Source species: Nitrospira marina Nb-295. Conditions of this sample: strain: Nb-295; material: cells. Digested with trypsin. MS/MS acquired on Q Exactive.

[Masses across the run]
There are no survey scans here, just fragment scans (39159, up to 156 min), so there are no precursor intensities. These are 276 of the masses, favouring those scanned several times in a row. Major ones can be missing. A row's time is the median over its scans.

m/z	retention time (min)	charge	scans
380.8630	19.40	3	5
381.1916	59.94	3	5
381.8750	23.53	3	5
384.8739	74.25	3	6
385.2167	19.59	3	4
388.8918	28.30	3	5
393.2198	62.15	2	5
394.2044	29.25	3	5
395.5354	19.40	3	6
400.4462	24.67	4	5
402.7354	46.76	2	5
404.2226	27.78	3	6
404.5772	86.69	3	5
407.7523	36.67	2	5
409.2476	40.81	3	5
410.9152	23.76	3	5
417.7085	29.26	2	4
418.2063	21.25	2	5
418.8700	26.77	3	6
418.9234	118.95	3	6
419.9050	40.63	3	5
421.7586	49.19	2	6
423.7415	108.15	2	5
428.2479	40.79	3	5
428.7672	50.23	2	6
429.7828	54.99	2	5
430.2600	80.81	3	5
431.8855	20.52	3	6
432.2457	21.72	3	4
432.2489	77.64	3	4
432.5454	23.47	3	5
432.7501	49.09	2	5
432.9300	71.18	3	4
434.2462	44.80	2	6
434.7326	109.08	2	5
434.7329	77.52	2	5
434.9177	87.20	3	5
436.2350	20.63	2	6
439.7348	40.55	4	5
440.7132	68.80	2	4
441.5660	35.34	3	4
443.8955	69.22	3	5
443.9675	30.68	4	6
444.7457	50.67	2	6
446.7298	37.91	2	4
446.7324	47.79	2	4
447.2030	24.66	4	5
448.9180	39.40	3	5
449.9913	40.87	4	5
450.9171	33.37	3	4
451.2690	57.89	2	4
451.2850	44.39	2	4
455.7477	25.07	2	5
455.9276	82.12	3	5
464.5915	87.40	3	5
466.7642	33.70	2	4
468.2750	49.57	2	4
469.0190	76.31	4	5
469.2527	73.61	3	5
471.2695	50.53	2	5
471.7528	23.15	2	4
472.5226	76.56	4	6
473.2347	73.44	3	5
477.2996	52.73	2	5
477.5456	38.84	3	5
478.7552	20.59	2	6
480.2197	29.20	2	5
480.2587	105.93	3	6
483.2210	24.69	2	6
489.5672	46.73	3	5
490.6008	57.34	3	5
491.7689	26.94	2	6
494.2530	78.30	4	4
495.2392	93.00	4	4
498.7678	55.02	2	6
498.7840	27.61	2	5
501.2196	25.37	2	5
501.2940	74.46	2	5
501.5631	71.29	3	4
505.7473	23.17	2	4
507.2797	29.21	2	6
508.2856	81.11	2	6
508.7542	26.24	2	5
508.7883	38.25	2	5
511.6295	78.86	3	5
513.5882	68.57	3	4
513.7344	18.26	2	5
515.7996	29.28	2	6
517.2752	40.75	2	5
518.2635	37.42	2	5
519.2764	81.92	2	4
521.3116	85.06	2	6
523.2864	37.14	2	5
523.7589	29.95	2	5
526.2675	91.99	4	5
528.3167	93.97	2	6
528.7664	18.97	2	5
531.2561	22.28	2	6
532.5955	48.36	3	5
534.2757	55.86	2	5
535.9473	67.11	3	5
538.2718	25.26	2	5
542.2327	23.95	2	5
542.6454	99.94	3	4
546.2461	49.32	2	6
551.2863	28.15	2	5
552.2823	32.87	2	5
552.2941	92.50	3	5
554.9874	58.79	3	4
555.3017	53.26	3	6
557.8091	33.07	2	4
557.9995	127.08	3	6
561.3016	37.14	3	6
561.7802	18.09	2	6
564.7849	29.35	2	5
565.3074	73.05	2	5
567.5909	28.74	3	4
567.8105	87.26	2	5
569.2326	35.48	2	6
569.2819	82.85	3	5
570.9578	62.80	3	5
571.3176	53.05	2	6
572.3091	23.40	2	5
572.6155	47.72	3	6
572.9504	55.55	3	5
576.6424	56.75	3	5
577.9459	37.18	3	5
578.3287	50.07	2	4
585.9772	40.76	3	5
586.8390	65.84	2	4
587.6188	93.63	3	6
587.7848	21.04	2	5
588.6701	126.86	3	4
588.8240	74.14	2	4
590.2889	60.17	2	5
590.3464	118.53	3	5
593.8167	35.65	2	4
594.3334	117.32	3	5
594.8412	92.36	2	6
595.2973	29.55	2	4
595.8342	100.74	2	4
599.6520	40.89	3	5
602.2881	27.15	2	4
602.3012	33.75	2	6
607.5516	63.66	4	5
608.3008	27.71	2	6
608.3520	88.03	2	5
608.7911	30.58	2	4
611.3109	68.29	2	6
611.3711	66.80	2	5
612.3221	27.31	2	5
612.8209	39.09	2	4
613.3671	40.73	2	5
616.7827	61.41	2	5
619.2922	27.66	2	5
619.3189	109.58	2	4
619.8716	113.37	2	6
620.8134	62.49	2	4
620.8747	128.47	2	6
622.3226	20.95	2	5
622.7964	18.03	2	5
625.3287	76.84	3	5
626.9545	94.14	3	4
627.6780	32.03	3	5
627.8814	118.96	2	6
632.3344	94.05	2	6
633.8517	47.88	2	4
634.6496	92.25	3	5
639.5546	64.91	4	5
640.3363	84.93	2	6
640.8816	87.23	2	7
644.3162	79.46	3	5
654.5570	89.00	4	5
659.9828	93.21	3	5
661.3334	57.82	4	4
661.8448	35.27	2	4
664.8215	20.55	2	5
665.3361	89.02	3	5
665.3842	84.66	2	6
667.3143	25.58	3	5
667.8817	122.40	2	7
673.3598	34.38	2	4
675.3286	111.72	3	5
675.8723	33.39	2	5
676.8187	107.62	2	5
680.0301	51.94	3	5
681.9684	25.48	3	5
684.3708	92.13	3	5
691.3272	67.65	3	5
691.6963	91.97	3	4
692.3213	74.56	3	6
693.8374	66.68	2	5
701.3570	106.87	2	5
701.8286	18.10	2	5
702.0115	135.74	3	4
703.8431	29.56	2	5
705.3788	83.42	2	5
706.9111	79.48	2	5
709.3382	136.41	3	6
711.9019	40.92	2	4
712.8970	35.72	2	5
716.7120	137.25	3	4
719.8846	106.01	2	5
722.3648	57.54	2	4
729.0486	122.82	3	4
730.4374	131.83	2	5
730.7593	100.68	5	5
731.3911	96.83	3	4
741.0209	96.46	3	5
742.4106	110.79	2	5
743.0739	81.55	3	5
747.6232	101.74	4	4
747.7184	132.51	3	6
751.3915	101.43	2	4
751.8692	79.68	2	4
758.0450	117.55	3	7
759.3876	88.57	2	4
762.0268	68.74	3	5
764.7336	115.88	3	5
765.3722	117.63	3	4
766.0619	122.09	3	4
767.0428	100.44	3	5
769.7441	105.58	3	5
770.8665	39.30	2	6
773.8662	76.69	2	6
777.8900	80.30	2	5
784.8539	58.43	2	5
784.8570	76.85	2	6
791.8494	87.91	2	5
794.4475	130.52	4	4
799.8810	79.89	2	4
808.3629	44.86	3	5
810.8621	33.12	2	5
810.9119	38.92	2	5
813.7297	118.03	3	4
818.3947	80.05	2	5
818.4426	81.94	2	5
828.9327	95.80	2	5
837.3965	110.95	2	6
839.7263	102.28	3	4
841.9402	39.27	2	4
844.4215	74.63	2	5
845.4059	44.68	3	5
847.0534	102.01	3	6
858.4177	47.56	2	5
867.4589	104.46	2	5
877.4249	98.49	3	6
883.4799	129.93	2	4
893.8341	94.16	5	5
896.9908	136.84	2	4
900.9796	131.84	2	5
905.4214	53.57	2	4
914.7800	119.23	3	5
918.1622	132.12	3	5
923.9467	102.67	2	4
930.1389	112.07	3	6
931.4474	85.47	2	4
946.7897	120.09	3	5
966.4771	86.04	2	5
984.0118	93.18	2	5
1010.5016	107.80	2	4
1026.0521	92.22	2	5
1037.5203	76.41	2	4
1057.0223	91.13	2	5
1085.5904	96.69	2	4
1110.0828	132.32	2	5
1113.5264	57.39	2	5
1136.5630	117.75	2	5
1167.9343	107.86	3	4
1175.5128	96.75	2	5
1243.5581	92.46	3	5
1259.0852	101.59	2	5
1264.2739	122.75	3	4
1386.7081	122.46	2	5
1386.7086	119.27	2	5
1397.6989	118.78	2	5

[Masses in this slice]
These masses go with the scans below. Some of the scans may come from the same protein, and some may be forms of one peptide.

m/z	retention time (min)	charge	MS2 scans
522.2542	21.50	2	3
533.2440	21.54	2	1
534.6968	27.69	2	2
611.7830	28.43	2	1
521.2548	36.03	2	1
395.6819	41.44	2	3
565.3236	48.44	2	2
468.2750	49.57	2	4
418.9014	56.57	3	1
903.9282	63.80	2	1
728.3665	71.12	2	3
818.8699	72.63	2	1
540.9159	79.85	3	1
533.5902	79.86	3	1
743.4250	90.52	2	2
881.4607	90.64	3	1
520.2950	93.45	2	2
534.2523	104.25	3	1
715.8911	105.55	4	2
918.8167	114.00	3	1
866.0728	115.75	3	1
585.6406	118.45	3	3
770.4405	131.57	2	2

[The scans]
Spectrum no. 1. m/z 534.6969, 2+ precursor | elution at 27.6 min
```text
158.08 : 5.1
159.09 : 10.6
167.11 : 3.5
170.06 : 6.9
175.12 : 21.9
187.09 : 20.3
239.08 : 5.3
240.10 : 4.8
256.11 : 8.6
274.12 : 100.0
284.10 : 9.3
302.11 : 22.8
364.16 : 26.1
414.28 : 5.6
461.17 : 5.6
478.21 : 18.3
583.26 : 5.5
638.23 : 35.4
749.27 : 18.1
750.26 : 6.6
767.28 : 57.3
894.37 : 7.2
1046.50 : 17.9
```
Matched peaks: 364.16 is y3 +C(cam)GK; 478.21 is y4 +N; 638.23 is y5 +C(cam); 767.28 is y6 +E; 302.11 is b2 +DW; 461.17 is y4-NH3; 749.27 is y6-H2O; 284.10 is b2-H2O; 274.12 is a2; 159.09 is immonium W
Putative IDs:
1) DWEC(cam)NC(cam)GK	98%

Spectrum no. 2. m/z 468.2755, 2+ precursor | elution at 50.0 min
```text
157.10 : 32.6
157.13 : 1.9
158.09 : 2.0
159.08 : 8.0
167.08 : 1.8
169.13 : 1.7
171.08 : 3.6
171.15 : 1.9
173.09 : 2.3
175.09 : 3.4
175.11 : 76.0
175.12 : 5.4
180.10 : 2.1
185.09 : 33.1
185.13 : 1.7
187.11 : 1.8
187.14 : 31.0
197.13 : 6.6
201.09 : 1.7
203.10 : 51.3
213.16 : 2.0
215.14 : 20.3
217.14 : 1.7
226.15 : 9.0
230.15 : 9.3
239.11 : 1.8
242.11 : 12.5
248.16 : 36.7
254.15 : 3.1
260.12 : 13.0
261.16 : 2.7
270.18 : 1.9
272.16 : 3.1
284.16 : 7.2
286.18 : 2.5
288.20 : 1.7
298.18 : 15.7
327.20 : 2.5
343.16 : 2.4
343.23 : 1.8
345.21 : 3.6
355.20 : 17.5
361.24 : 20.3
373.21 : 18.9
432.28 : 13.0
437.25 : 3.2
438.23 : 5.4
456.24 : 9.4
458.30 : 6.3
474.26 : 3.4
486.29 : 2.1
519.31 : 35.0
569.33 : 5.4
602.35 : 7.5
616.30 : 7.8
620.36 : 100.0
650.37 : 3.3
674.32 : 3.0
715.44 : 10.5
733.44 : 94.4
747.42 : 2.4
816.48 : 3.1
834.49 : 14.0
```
Matched peaks: 248.16 is y2 +TK; 361.24 is y3 +L; 432.28 is y4 +A; 519.31 is y5 +S; 620.36 is y6 +T; 733.44 is y7 +L; 834.49 is y8 +T; 203.10 is b2 +TT; 230.15 is y2-H2O; 343.23 is y3-H2O; 602.35 is y6-H2O; 715.44 is y7-H2O; 816.48 is y8-H2O; 185.09 is b2-H2O; 298.18 is b3-H2O; 175.11 is a2; 157.13 is int AL-CO; 159.08 is int SA; 185.13 is int AL; 187.14 is int TL-CO; 197.13 is int TL-H2O; 215.14 is int TL; 242.11 is int TSA-H2O; 254.15 is int SAL-H2O; 260.12 is int TSA; 272.16 is int SAL; 286.18 is int ALT; 373.21 is int LTSA
Putative IDs:
1) TTLTSALTK	99%

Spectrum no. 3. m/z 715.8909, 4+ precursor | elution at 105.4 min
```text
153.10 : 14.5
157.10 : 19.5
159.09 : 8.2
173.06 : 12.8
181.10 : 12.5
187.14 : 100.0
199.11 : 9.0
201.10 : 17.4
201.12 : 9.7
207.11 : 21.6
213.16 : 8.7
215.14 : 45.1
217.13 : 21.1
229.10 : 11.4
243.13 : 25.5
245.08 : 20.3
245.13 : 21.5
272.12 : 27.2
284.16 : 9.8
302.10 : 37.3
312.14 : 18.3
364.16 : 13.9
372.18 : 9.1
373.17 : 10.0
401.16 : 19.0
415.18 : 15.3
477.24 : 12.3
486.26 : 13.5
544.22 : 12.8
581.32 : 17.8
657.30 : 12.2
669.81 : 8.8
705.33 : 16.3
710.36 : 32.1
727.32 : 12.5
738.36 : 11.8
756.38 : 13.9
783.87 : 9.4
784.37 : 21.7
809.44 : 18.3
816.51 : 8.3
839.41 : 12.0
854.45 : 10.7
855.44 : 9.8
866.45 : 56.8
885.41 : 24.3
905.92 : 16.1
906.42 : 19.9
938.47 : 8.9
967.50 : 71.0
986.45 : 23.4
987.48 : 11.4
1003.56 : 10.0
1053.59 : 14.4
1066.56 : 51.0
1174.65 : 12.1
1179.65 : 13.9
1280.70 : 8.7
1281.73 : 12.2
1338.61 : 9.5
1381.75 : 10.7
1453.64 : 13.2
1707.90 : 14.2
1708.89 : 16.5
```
Matched peaks: 581.32 is y4; 710.36 is y5 +E; 809.44 is y6 +V; 866.45 is y7 +G; 967.50 is y8 +T; 1066.56 is y9 +V; 157.10 is b2 +VG; 272.12 is b3 +D; 401.16 is b4 +E; 756.38 is b7 +IEI; 855.44 is b8 +V; 217.13 is y3-NH3++; 738.36 is b7-H2O; 373.17 is a4; 302.10 is int GDE; 372.18 is int EIE; 415.18 is int GDEI
Putative IDs:
1) VGDEIEIVGLRPTQSTVVTGVEMFRK	90%

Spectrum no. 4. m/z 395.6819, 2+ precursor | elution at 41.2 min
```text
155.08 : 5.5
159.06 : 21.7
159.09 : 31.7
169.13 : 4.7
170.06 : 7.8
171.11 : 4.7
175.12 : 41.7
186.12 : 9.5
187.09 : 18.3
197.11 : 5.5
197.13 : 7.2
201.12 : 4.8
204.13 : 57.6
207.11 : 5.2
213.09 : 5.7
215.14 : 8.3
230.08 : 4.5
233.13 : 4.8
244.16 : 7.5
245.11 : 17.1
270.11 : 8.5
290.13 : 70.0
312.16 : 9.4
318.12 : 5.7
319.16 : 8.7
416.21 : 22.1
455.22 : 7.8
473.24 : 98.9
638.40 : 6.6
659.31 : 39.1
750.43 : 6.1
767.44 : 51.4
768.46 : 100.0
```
Matched peaks: 204.13 is y2 +GK; 319.16 is y3 +D; 416.21 is y4 +P; 473.24 is y5 +G; 659.31 is y6 +W; 318.12 is b2 +MW; 186.12 is y2-H2O; 455.22 is y5-H2O; 290.13 is a2; 155.08 is int GP; 213.09 is int PD; 270.11 is int GPD; 159.09 is immonium W
Putative IDs:
1) MWGPDGK	98%

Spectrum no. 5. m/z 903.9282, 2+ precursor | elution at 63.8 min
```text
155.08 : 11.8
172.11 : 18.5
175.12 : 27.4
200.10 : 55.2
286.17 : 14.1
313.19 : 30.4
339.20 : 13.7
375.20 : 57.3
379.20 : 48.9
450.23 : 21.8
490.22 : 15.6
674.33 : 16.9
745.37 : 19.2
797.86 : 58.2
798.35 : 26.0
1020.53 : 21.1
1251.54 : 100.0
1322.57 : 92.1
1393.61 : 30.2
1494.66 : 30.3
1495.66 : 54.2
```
Matched peaks: 175.12 is y1 +R; 375.20 is y3 +AE; 490.22 is y4 +D; 745.37 is y7 +AAI; 1251.54 is y12; 1322.57 is y13 +A; 1393.61 is y14 +A; 1494.66 is y15 +T; 200.10 is b2 +QA; 313.19 is b3 +I; 172.11 is a2; 286.17 is int AIT; 1495.66 is y15 M+1
Putative IDs:
1) QAITAAGSGC(pam)MAAIDAER	70%

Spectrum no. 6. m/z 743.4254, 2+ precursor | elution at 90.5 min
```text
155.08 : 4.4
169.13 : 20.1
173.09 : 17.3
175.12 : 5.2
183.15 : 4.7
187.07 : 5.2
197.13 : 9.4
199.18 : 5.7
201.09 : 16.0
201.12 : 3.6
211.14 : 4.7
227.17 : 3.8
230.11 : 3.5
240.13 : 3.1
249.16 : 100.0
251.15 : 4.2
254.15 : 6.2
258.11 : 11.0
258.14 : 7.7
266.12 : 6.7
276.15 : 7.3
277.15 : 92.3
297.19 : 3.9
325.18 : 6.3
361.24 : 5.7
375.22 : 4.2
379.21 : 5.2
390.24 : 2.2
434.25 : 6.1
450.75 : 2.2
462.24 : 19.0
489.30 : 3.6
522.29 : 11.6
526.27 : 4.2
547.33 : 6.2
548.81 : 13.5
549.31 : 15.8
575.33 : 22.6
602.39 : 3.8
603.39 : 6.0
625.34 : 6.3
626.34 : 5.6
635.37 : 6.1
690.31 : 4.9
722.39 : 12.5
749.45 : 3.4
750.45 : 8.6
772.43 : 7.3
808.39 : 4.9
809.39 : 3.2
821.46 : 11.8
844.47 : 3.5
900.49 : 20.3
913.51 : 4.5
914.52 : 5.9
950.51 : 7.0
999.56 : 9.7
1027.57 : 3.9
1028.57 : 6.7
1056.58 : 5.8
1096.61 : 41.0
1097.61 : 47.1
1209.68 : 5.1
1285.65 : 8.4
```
Matched peaks: 276.15 is y2 +EK; 375.22 is y3 +V; 522.29 is y4 +F; 635.37 is y5 +I; 772.43 is y6 +H; 900.49 is y8 +GA; 450.75 is y8++; 999.56 is y9 +V; 1096.61 is y10 +P; 548.81 is y10++; 1209.68 is y11 +L; 277.15 is b2 +YL; 390.24 is b3 +L; 258.14 is y2-H2O; 249.16 is a2; 169.13 is int PV-CO; 183.15 is int LP-CO; 197.13 is int PV; 199.18 is int LL-CO; 211.14 is int LP; 227.17 is int LL; 251.15 is int HI; 254.15 is int PVG; 266.12 is int GAH; 325.18 is int PVGA; 379.21 is int GAHI; 462.24 is int PVGAH; 575.33 is int PVGAHI; 549.31 is y10++ M+1; 1097.61 is y10 M+1
Putative IDs:
1) YLLPVGAHIFVEK	99%

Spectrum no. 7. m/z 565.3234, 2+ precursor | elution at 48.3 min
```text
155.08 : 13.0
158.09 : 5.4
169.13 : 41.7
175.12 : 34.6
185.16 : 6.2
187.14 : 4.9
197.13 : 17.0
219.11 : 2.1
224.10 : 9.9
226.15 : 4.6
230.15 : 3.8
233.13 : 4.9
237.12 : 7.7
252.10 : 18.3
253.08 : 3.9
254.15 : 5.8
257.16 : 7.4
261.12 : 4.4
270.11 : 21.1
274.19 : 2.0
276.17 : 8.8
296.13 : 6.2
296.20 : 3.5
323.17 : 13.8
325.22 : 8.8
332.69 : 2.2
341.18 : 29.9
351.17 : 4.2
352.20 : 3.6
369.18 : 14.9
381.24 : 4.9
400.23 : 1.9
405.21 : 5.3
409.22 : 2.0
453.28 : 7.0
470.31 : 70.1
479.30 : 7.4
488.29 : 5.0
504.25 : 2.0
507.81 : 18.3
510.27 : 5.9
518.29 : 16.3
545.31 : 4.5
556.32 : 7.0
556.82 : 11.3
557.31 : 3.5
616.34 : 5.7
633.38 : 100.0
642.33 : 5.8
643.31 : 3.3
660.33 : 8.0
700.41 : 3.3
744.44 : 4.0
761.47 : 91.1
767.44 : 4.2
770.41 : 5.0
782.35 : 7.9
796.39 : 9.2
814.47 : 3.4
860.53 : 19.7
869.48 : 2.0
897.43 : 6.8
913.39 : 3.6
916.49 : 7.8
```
Matched peaks: 175.12 is y1 +R; 274.19 is y2 +V; 470.31 is y4 +PV; 633.38 is y5 +Y; 761.47 is y6 +K; 381.24 is y6++; 860.53 is y7 +V; 479.30 is y8++ +P; 507.81 is y9++ +G; 270.11 is b3 +DGP; 369.18 is b4 +V; 660.33 is b6 +KY; 158.09 is y1-NH3; 257.16 is y2-NH3; 453.28 is y4-NH3; 616.34 is y5-NH3; 744.44 is y6-NH3; 252.10 is b3-H2O; 351.17 is b4-H2O; 642.33 is b6-H2O; 643.31 is b6-NH3; 341.18 is a4; 556.32 is precursor-H2O++; 155.08 is int GP; 169.13 is int PV-CO; 197.13 is int PV; 233.13 is int YP-CO; 254.15 is int GPV; 261.12 is int YP; 296.20 is int PVV; 325.22 is int PVK; 488.29 is int PVKY
Putative IDs:
1) DGPVKYPVVR	99%

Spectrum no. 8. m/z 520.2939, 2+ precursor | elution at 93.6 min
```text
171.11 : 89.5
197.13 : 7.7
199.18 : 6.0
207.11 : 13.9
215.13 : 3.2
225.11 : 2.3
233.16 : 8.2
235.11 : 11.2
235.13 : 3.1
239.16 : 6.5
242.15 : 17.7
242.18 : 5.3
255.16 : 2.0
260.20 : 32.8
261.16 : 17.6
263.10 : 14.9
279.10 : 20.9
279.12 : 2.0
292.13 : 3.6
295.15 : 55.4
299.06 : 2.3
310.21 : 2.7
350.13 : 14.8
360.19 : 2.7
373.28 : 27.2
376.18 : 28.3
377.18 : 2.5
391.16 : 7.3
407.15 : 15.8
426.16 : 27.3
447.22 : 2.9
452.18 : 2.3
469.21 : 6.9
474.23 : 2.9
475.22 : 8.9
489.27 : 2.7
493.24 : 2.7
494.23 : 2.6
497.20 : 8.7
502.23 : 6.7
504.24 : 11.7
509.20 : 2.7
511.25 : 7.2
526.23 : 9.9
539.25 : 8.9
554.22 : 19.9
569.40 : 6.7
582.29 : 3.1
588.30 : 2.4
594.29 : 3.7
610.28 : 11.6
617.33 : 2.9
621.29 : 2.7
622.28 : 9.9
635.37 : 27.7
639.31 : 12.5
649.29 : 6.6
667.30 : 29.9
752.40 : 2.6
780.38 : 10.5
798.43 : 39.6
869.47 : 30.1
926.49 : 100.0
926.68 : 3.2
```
Matched peaks: 260.20 is y2 +IK; 373.28 is y3 +L; 635.37 is y5 +DF; 798.43 is y6 +Y; 869.47 is y7 +A; 926.49 is y8 +G; 171.11 is b2 +LG; 242.15 is b3 +A; 667.30 is b6 +YDF; 780.38 is b7 +L; 242.18 is y2-H2O; 502.23 is b5-H2O; 649.29 is b6-H2O; 639.31 is a6; 207.11 is int AY-CO; 233.16 is int FL-CO; 235.11 is int AY; 261.16 is int FL; 263.10 is int DF; 279.10 is int YD; 292.13 is int GAY; 350.13 is int AYD; 376.18 is int DFL; 407.15 is int GAYD; 426.16 is int YDF; 489.27 is int DFLI; 497.20 is int AYDF; 539.25 is int YDFL
Putative IDs:
1) LGAYDFLIK	99%

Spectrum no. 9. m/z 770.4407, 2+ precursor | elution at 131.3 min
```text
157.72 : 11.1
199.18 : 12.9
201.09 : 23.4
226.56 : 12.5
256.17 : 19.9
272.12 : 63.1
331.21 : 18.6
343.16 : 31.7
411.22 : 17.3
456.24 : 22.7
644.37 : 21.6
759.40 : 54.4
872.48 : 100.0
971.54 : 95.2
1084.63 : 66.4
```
Matched peaks: 331.21 is y3 +GVR; 971.54 is y9; 1084.63 is y10 +L; 201.09 is b2 +AE; 272.12 is b3 +A; 343.16 is b4 +A; 456.24 is b5 +L
Putative IDs:
1) AEAALLLIDAVEGVR	90%

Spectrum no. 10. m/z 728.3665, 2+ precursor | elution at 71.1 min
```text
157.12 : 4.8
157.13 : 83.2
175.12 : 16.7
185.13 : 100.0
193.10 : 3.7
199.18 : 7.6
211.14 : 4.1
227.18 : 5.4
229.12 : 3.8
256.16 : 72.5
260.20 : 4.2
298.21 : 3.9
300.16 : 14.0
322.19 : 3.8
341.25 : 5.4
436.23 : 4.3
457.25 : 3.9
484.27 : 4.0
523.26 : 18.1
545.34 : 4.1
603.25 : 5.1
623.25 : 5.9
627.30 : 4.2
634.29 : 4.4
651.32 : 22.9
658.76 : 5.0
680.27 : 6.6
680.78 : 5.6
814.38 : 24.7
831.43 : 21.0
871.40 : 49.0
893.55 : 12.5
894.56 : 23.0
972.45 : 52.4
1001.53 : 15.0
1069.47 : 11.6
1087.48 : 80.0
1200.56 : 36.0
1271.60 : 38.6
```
Matched peaks: no ion series assigned
Putative IDs: unknown

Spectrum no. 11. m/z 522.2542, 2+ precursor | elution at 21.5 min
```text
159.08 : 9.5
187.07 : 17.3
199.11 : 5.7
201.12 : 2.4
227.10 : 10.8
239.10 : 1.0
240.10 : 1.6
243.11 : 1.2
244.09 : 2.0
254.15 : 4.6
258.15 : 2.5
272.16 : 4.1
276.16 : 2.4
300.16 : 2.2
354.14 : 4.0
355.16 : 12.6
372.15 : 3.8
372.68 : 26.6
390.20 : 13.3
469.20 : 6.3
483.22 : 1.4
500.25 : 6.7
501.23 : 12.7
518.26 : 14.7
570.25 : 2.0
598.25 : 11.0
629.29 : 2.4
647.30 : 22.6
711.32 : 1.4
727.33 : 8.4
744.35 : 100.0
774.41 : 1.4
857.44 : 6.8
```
Matched peaks: 276.16 is y2 +EK; 390.20 is y3 +N; 518.26 is y4 +Q; 647.30 is y5 +E; 744.35 is y6 +P; 372.68 is y6++; 857.44 is y7 +L; 187.07 is b2 +AD; 300.16 is b3 +L; 258.15 is y2-H2O; 500.25 is y4-H2O; 501.23 is y4-NH3; 629.29 is y5-H2O; 727.33 is y6-NH3; 159.08 is a2; 272.16 is a3; 199.11 is int PE-CO; 227.10 is int PE; 243.11 is int QN; 244.09 is int NE; 354.14 is int EQN-H2O; 355.16 is int PEQ; 372.15 is int EQN; 469.20 is int PEQN; 598.25 is int PEQNE
Putative IDs:
1) ADLPEQNEK	99%

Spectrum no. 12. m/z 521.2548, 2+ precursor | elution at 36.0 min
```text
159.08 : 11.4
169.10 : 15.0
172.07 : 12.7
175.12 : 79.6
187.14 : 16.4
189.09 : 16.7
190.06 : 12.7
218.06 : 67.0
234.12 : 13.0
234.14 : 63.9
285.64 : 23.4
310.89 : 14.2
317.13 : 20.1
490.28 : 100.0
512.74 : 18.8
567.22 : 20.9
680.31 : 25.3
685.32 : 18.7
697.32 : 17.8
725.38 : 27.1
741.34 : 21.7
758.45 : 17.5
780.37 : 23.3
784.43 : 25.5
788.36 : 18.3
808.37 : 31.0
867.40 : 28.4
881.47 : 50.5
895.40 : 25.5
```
Matched peaks: 234.14 is y2 +SK; 725.38 is y6; 881.47 is y8 +GV; 218.06 is b2 +C(cam)G; 317.13 is b3 +V; 567.22 is b5 +E(na)V; 680.31 is b6 +I; 808.37 is b7 +Q; 895.40 is b8 +S; 190.06 is a2; 780.37 is a7; 867.40 is a8; 512.74 is precursor-NH3++
Putative IDs:
1) C(cam)GVEVIQSK, carrying a sodium ion in place of a proton (+21.982 Da) at an undetermined site	90%

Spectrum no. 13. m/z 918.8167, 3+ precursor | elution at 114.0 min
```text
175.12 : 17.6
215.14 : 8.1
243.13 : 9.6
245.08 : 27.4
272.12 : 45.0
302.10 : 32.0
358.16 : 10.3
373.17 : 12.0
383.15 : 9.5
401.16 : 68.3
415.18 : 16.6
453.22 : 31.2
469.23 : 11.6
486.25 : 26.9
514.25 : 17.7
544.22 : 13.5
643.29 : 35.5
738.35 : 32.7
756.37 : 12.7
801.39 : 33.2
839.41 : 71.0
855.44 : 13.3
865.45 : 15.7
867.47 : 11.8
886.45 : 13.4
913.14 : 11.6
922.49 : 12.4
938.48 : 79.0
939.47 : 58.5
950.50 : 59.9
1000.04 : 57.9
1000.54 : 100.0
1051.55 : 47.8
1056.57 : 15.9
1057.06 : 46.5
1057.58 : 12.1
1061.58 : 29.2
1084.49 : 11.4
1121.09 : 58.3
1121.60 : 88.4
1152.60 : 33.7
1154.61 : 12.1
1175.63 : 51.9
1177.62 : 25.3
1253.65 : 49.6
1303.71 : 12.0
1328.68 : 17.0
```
Matched peaks: no ion series assigned
Putative IDs: unassigned

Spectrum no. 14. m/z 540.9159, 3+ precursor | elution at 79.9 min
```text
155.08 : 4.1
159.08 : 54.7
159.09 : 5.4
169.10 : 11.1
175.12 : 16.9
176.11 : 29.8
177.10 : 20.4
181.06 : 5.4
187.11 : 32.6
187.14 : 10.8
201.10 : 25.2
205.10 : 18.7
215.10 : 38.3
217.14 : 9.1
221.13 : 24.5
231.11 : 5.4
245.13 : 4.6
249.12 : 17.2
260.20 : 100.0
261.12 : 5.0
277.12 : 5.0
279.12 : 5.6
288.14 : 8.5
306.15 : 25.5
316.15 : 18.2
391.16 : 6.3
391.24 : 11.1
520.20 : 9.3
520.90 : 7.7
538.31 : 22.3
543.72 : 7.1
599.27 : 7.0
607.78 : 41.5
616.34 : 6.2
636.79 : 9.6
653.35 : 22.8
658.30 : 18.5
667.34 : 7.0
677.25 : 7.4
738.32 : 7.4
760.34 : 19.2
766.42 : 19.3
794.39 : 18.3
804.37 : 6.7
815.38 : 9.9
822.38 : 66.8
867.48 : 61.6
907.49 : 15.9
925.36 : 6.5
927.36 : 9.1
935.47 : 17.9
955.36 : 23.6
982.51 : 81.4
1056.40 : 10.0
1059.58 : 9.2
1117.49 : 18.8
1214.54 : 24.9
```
Matched peaks: 260.20 is y2 +IK; 391.24 is y3 +M; 538.31 is y4 +F; 667.34 is y5 +E; 1117.49 is y9; 1214.54 is y10 +P; 607.78 is y10++; 658.30 is y11++ +T; 760.34 is y13++ +GF; 159.08 is b2 +TG; 306.15 is b3 +F; 599.27 is y10-NH3++; 288.14 is b3-H2O; 391.16 is int NEF; 677.25 is int PGQE(na)NE
Putative IDs:
1) TGFTPGQENEFMIK + a sodium ion in place of a proton (+21.982 Da) (site open)	90%

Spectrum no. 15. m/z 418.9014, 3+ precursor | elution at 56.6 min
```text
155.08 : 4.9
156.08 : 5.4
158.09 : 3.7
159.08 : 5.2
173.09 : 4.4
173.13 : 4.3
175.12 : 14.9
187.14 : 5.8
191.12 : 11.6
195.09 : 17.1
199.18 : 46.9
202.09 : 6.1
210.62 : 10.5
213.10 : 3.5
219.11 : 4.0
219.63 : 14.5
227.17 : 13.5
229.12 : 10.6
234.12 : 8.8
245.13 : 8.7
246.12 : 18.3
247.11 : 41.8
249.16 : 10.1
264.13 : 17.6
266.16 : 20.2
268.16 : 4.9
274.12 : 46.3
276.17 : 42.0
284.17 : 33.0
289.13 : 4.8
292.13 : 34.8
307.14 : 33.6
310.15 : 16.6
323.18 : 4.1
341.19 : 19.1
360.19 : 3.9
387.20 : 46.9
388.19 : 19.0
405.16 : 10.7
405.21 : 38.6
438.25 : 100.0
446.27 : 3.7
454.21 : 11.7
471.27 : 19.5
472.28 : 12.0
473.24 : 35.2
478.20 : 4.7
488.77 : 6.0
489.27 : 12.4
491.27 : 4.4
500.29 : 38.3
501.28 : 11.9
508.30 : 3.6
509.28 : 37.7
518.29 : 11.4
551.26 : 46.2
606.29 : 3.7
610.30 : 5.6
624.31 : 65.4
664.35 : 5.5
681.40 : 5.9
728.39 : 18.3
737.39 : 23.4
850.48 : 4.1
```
Matched peaks: 284.17 is y2 +HK; 341.19 is y3 +G; 438.25 is y4 +P; 219.63 is y4++; 509.28 is y5 +A; 624.31 is y6 +D; 737.39 is y7 +I; 850.48 is y8 +I; 292.13 is b2 +QY; 405.21 is b3 +I; 518.29 is b4 +I; 266.16 is y2-H2O; 606.29 is y6-H2O; 360.19 is y7-H2O++; 274.12 is b2-H2O; 387.20 is b3-H2O; 388.19 is b3-NH3; 500.29 is b4-H2O; 728.39 is b6-H2O; 264.13 is a2; 155.08 is int PG; 195.09 is int GH; 199.18 is int II-CO; 227.17 is int II; 229.12 is int ID
Putative IDs:
1) QYIIIDAPGHK	99%

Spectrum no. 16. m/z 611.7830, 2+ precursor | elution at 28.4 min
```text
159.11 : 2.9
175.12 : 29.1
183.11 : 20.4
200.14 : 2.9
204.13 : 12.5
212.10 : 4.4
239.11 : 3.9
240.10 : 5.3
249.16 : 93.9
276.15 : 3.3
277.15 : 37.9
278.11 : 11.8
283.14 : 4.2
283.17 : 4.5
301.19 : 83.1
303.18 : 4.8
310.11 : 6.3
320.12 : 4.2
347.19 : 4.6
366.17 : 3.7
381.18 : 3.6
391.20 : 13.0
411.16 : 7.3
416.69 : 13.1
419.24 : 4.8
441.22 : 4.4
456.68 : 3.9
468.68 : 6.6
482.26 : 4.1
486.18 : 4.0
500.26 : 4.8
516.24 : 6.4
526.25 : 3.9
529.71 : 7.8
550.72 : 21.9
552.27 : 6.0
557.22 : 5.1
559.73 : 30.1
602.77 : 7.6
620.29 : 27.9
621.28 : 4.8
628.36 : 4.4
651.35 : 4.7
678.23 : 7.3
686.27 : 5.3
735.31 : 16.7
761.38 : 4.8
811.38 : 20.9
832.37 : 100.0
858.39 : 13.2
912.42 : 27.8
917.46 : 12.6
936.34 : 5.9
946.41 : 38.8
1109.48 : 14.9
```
Matched peaks: 276.15 is y2 +EK; 347.19 is y3 +A; 620.29 is y6 +GSE; 735.31 is y7 +D; 832.37 is y8 +P; 416.69 is y8++; 946.41 is y9 +N; 1109.48 is y10 +Y; 277.15 is b2 +IY; 391.20 is b3 +N; 249.16 is a2; 212.10 is int NP; 278.11 is int YN; 486.18 is int PDGSE; 557.22 is int PDGSEA
Putative IDs:
1) IYNPDGSEAEK	99%

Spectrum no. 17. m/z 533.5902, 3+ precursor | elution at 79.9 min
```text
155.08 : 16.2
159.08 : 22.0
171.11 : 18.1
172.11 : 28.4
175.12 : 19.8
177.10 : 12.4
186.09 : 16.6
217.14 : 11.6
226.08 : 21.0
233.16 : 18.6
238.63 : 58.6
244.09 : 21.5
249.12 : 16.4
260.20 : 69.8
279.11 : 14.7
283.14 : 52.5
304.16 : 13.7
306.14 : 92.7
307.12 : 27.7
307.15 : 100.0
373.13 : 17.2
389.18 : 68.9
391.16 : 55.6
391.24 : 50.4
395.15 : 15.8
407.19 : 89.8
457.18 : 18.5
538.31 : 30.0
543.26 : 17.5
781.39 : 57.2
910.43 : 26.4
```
Compared with scan 14, the neutral mass is about 21.98 Da lighter. The peaks in common include that scan's b2, b3, y2, y3 and y4.
Matched peaks: 260.20 is y2 +IK; 391.24 is y3 +M; 538.31 is y4 +F; 781.39 is y6 +NE; 910.43 is y7 +E; 159.08 is b2 +TG; 306.14 is b3 +F; 407.19 is b4 +T; 389.18 is b4-H2O; 543.26 is b6-H2O; 155.08 is int PG; 226.08 is int EN-H2O; 244.09 is int EN; 249.12 is int FT; 279.11 is int FM; 283.14 is int PGQ; 373.13 is int ENE; 391.16 is int NEF
Putative IDs:
1) TGFTPGQENEFMIK	99%

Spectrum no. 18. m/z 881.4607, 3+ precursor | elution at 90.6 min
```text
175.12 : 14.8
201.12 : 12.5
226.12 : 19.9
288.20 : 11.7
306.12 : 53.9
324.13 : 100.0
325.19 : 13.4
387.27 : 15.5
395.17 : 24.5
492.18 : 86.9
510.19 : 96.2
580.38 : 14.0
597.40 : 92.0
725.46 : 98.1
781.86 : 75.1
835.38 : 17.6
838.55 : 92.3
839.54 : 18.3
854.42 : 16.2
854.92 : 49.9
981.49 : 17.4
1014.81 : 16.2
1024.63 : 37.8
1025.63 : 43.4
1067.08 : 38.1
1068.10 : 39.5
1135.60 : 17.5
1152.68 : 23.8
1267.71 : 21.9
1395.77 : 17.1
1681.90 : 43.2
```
Matched peaks: 175.12 is y1 +R; 288.20 is y2 +L; 387.27 is y3 +V; 597.40 is y5 +PL; 725.46 is y6 +Q; 838.55 is y7 +I; 1135.60 is y22++; 580.38 is y5-NH3; 226.12 is int PGA; 325.19 is int PGAV
Putative IDs:
1) EKDGYDPGAVTTGLQ(deam)GDVIQPLVLR	60%
2) EKDGYDPGAVTTGLQGDVIQPLVLR with an M+1 precursor	25%
The extra dalton could be deamidation or an isotope peak.

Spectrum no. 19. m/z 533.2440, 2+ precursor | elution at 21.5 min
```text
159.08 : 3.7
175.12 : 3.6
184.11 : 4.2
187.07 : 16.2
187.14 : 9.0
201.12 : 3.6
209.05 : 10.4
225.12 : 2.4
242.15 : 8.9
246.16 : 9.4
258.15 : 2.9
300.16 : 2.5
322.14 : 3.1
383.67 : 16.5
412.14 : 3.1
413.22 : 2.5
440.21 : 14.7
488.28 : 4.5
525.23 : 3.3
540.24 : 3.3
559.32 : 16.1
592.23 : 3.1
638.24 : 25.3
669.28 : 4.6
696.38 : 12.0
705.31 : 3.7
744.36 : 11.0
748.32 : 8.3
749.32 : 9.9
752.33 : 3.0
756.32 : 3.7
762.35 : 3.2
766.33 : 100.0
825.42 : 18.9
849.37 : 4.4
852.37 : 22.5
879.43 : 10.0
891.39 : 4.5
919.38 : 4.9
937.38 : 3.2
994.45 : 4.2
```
Relative to scan 11, the neutral mass is about 21.98 Da heavier. Recurring here: scan 11's b2 and b3. Moved by the same mass, divided by the ion's charge: scan 11's y4 to 540.24, y5 to 669.28, y6 to 766.33, y6++ to 383.67, y7 to 879.43.
Matched peaks: 540.24 is y4; 669.28 is y5 +E; 766.33 is y6 +P; 383.67 is y6++; 879.43 is y7 +L; 440.21 is y7++; 994.45 is y8 +D; 187.07 is b2 +AD; 300.16 is b3 +L; 919.38 is b8; 748.32 is y6-H2O; 749.32 is y6-NH3; 159.08 is a2; 891.39 is a8
Putative IDs:
1) ADLPEQNEK plus a sodium ion in place of a proton (+21.982 Da), site not determined	90%

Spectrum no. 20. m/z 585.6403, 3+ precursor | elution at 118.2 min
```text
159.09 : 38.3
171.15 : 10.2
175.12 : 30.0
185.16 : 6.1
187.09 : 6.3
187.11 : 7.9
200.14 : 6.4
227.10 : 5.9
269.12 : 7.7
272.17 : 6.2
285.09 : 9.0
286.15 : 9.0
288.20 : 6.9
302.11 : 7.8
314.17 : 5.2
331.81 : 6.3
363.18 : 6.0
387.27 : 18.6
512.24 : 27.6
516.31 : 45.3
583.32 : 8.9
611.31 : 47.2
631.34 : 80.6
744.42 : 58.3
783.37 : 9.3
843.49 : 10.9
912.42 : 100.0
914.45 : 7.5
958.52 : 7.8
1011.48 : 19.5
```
Matched peaks: 175.12 is y1 +R; 288.20 is y2 +I; 387.27 is y3 +V; 516.31 is y4 +E; 631.34 is y5 +D; 744.42 is y6 +L; 843.49 is y7 +V; 958.52 is y8 +D; 286.15 is b2 +ER; 512.24 is b4 +PE; 611.31 is b5 +V; 912.42 is b7 +WD; 1011.48 is b8 +V; 269.12 is b2-NH3; 583.32 is a5; 227.10 is int PE; 302.11 is int WD; 159.09 is immonium W
Putative IDs:
1) ERPEVWDVLDEVIR	99%

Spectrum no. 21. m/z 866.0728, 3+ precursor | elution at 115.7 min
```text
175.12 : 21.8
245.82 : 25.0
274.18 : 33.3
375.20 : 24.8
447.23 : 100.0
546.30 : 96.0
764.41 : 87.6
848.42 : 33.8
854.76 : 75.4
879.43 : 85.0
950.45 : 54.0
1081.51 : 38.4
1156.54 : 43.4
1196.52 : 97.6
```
Matched peaks: 175.12 is y1 +R; 447.23 is y4 +GQS; 546.30 is y5 +V; 764.41 is y7 +FA; 879.43 is y8 +D; 950.45 is y9 +A; 1081.51 is y10 +M; 1196.52 is y11 +D; 1156.54 is b11; 375.20 is int FAVG
Putative IDs:
1) IKAEGDGEVQEMIDMADFAVGQSR	90%

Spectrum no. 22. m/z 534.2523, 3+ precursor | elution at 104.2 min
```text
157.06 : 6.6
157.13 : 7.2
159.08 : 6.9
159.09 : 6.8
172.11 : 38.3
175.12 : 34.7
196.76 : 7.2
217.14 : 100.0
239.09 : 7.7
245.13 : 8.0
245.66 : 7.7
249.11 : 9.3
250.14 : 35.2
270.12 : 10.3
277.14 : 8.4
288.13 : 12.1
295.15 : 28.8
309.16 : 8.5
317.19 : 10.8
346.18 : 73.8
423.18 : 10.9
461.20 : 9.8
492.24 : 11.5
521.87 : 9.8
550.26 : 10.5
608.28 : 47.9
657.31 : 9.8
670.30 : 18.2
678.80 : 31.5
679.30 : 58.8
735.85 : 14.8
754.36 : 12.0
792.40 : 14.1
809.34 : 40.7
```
Matched peaks: 175.12 is y1 +R; 346.18 is y3 +NG; 608.28 is y5 +FD; 792.40 is y7 +AL; 550.26 is y10++ +AVD(na); 678.80 is y12++ +QE; 245.13 is b2 +ML; 809.34 is b7; 670.30 is y12-NH3++; 217.14 is a2
Putative IDs:
1) MLQEAVDALFDNGR and a sodium ion in place of a proton (+21.982 Da), position not fixed by the fragments	40%

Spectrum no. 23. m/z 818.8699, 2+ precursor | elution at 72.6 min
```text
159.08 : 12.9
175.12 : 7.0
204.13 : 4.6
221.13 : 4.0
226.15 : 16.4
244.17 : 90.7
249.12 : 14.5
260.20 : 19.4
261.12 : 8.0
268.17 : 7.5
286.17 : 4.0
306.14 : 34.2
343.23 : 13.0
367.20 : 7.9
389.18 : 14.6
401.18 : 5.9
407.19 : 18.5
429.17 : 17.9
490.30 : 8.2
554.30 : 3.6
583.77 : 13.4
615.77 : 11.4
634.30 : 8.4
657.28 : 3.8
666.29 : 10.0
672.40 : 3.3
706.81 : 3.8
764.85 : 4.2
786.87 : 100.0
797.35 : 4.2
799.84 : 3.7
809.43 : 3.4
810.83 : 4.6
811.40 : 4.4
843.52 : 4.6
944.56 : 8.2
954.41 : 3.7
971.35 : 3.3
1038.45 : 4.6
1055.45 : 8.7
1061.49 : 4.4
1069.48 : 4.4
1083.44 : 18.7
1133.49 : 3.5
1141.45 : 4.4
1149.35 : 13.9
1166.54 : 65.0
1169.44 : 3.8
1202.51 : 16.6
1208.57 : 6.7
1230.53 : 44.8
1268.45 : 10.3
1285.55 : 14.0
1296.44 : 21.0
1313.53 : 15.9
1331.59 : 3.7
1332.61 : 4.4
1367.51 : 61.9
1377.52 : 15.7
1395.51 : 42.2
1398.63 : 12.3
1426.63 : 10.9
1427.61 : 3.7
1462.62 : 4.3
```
Against scan 14, this peptide measures about 16.00 Da heavier. Shared peaks include that scan's b2, b3 and y2. Moved by the same mass, divided by the ion's charge: scan 14's y4 to 554.30, y9 to 1133.49, y10++ to 615.77, y11++ to 666.29.
Matched peaks: 260.20 is y2 +IK; 554.30 is y4 +FM(ox); 1133.49 is y9; 615.77 is y10++ +P; 1331.59 is y11 +T; 666.29 is y11++; 159.08 is b2 +TG; 306.14 is b3 +F; 407.19 is b4 +T; 954.41 is b9; 1083.44 is b10 +E; 1230.53 is b11 +F; 1377.52 is b12 +M(ox); 343.23 is y3-CH4SO; 490.30 is y4-CH4SO; 1069.48 is y9-CH4SO; 1166.54 is y10-CH4SO; 583.77 is y10-CH4SO++; 634.30 is y11-CH4SO++; 389.18 is b4-H2O; 1313.53 is b12-CH4SO; 1426.63 is b13-CH4SO; 1202.51 is a11; 786.87 is precursor-CH4SO++
Putative IDs:
1) TGFTPGQENEFM(ox)IK with a sodium ion in place of a proton (+21.982 Da); the site is not settled	90%

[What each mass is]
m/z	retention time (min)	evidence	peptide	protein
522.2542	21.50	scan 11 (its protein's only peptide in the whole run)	ADLPEQNEK	hflC (rests on one peptide)
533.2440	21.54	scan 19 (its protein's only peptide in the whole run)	ADLPEQNEK with a sodium ion in place of a proton (+21.982 Da); the site is not settled	hflC (rests on one peptide)
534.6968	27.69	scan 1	DWEC(cam)NC(cam)GK	rpoC
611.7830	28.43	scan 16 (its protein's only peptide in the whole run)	IYNPDGSEAEK	dapF (rests on one peptide)
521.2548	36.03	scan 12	C(cam)GVEVIQSK, carrying a sodium ion in place of a proton (+21.982 Da) at an undetermined site	rpoC
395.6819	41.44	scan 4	MWGPDGK	idh
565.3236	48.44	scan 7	DGPVKYPVVR	Plastocyanin-like domain-containing protein (A0A0K2GHG1)
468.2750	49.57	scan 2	TTLTSALTK	a variant or close relative of tufB
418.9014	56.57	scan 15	QYIIIDAPGHK	sulfate adenylyltransferase (A0ABM8QM90)
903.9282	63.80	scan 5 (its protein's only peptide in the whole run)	QAITAAGSGC(pam)MAAIDAER (uncertain)	trxB, if the peptide is right (rests on one peptide)
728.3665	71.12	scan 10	unlabelled	-
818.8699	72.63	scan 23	TGFTPGQENEFM(ox)IK with a sodium ion in place of a proton (+21.982 Da); the site is not settled	Putative Nitrite oxidoreductase, alpha subunit (A0A0K2GIY8)
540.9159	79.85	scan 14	TGFTPGQENEFMIK and a sodium ion in place of a proton (+21.982 Da), position not fixed by the fragments	Putative Nitrite oxidoreductase, alpha subunit (A0A0K2GIY8)
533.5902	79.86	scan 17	TGFTPGQENEFMIK	Putative Nitrite oxidoreductase, alpha subunit (A0A0K2GIY8)
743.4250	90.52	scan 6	YLLPVGAHIFVEK	rpoC
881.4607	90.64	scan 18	EKDGYDPGAVTTGLQ(deam)GDVIQPLVLR (uncertain)	Plastocyanin-like domain-containing protein (A0A0K2GHG1)
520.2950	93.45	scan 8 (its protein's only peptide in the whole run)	LGAYDFLIK	Sigma-54 dependent transcriptional regulator (D8PI49) (rests on one peptide)
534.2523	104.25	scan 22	MLQEAVDALFDNGR with a sodium ion in place of a proton (+21.982 Da) (unlocalised) (only a guess)	rpoC, if the peptide is right
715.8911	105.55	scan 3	VGDEIEIVGLRPTQSTVVTGVEMFRK	tufB
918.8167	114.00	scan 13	unlabelled	-
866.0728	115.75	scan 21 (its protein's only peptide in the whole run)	IKAEGDGEVQEMIDMADFAVGQSR	aldehyde dehydrogenase (NAD(+)) (A0A0K2GIL8) (rests on one peptide)
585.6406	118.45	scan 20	ERPEVWDVLDEVIR	rpoC
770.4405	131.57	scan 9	AEAALLLIDAVEGVR	sulfate adenylyltransferase (A0ABM8QM90)

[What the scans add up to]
- Scans 1, 6, 12 and 20: 4 peptides of DNA-directed RNA polymerase subunit beta' (rpoC, D8PCU5, Nitrospira defluvii). These scans cover residues 67-74, 88-96, 405-418 and 1090-1102 of its 1396 residues. Scan 22 may belong here too.
- Scans 2 and 3: 2 peptides of Elongation factor Tu (tufB, A0A0K2G9S8, Nitrospira moscoviensis) or of its close relatives.
- Scans 7 and 18: 2 peptides of Plastocyanin-like domain-containing protein (NITMOv2_3987, A0A0K2GHG1, Nitrospira moscoviensis). These scans cover residues 199-223 and 480-489 of its 1646 residues.
- Scans 9 and 15: 2 peptides of sulfate adenylyltransferase (NSPZN2_10893, A0ABM8QM90, Nitrospira defluvii). These scans cover residues 90-100 and 113-127 of its 615 residues.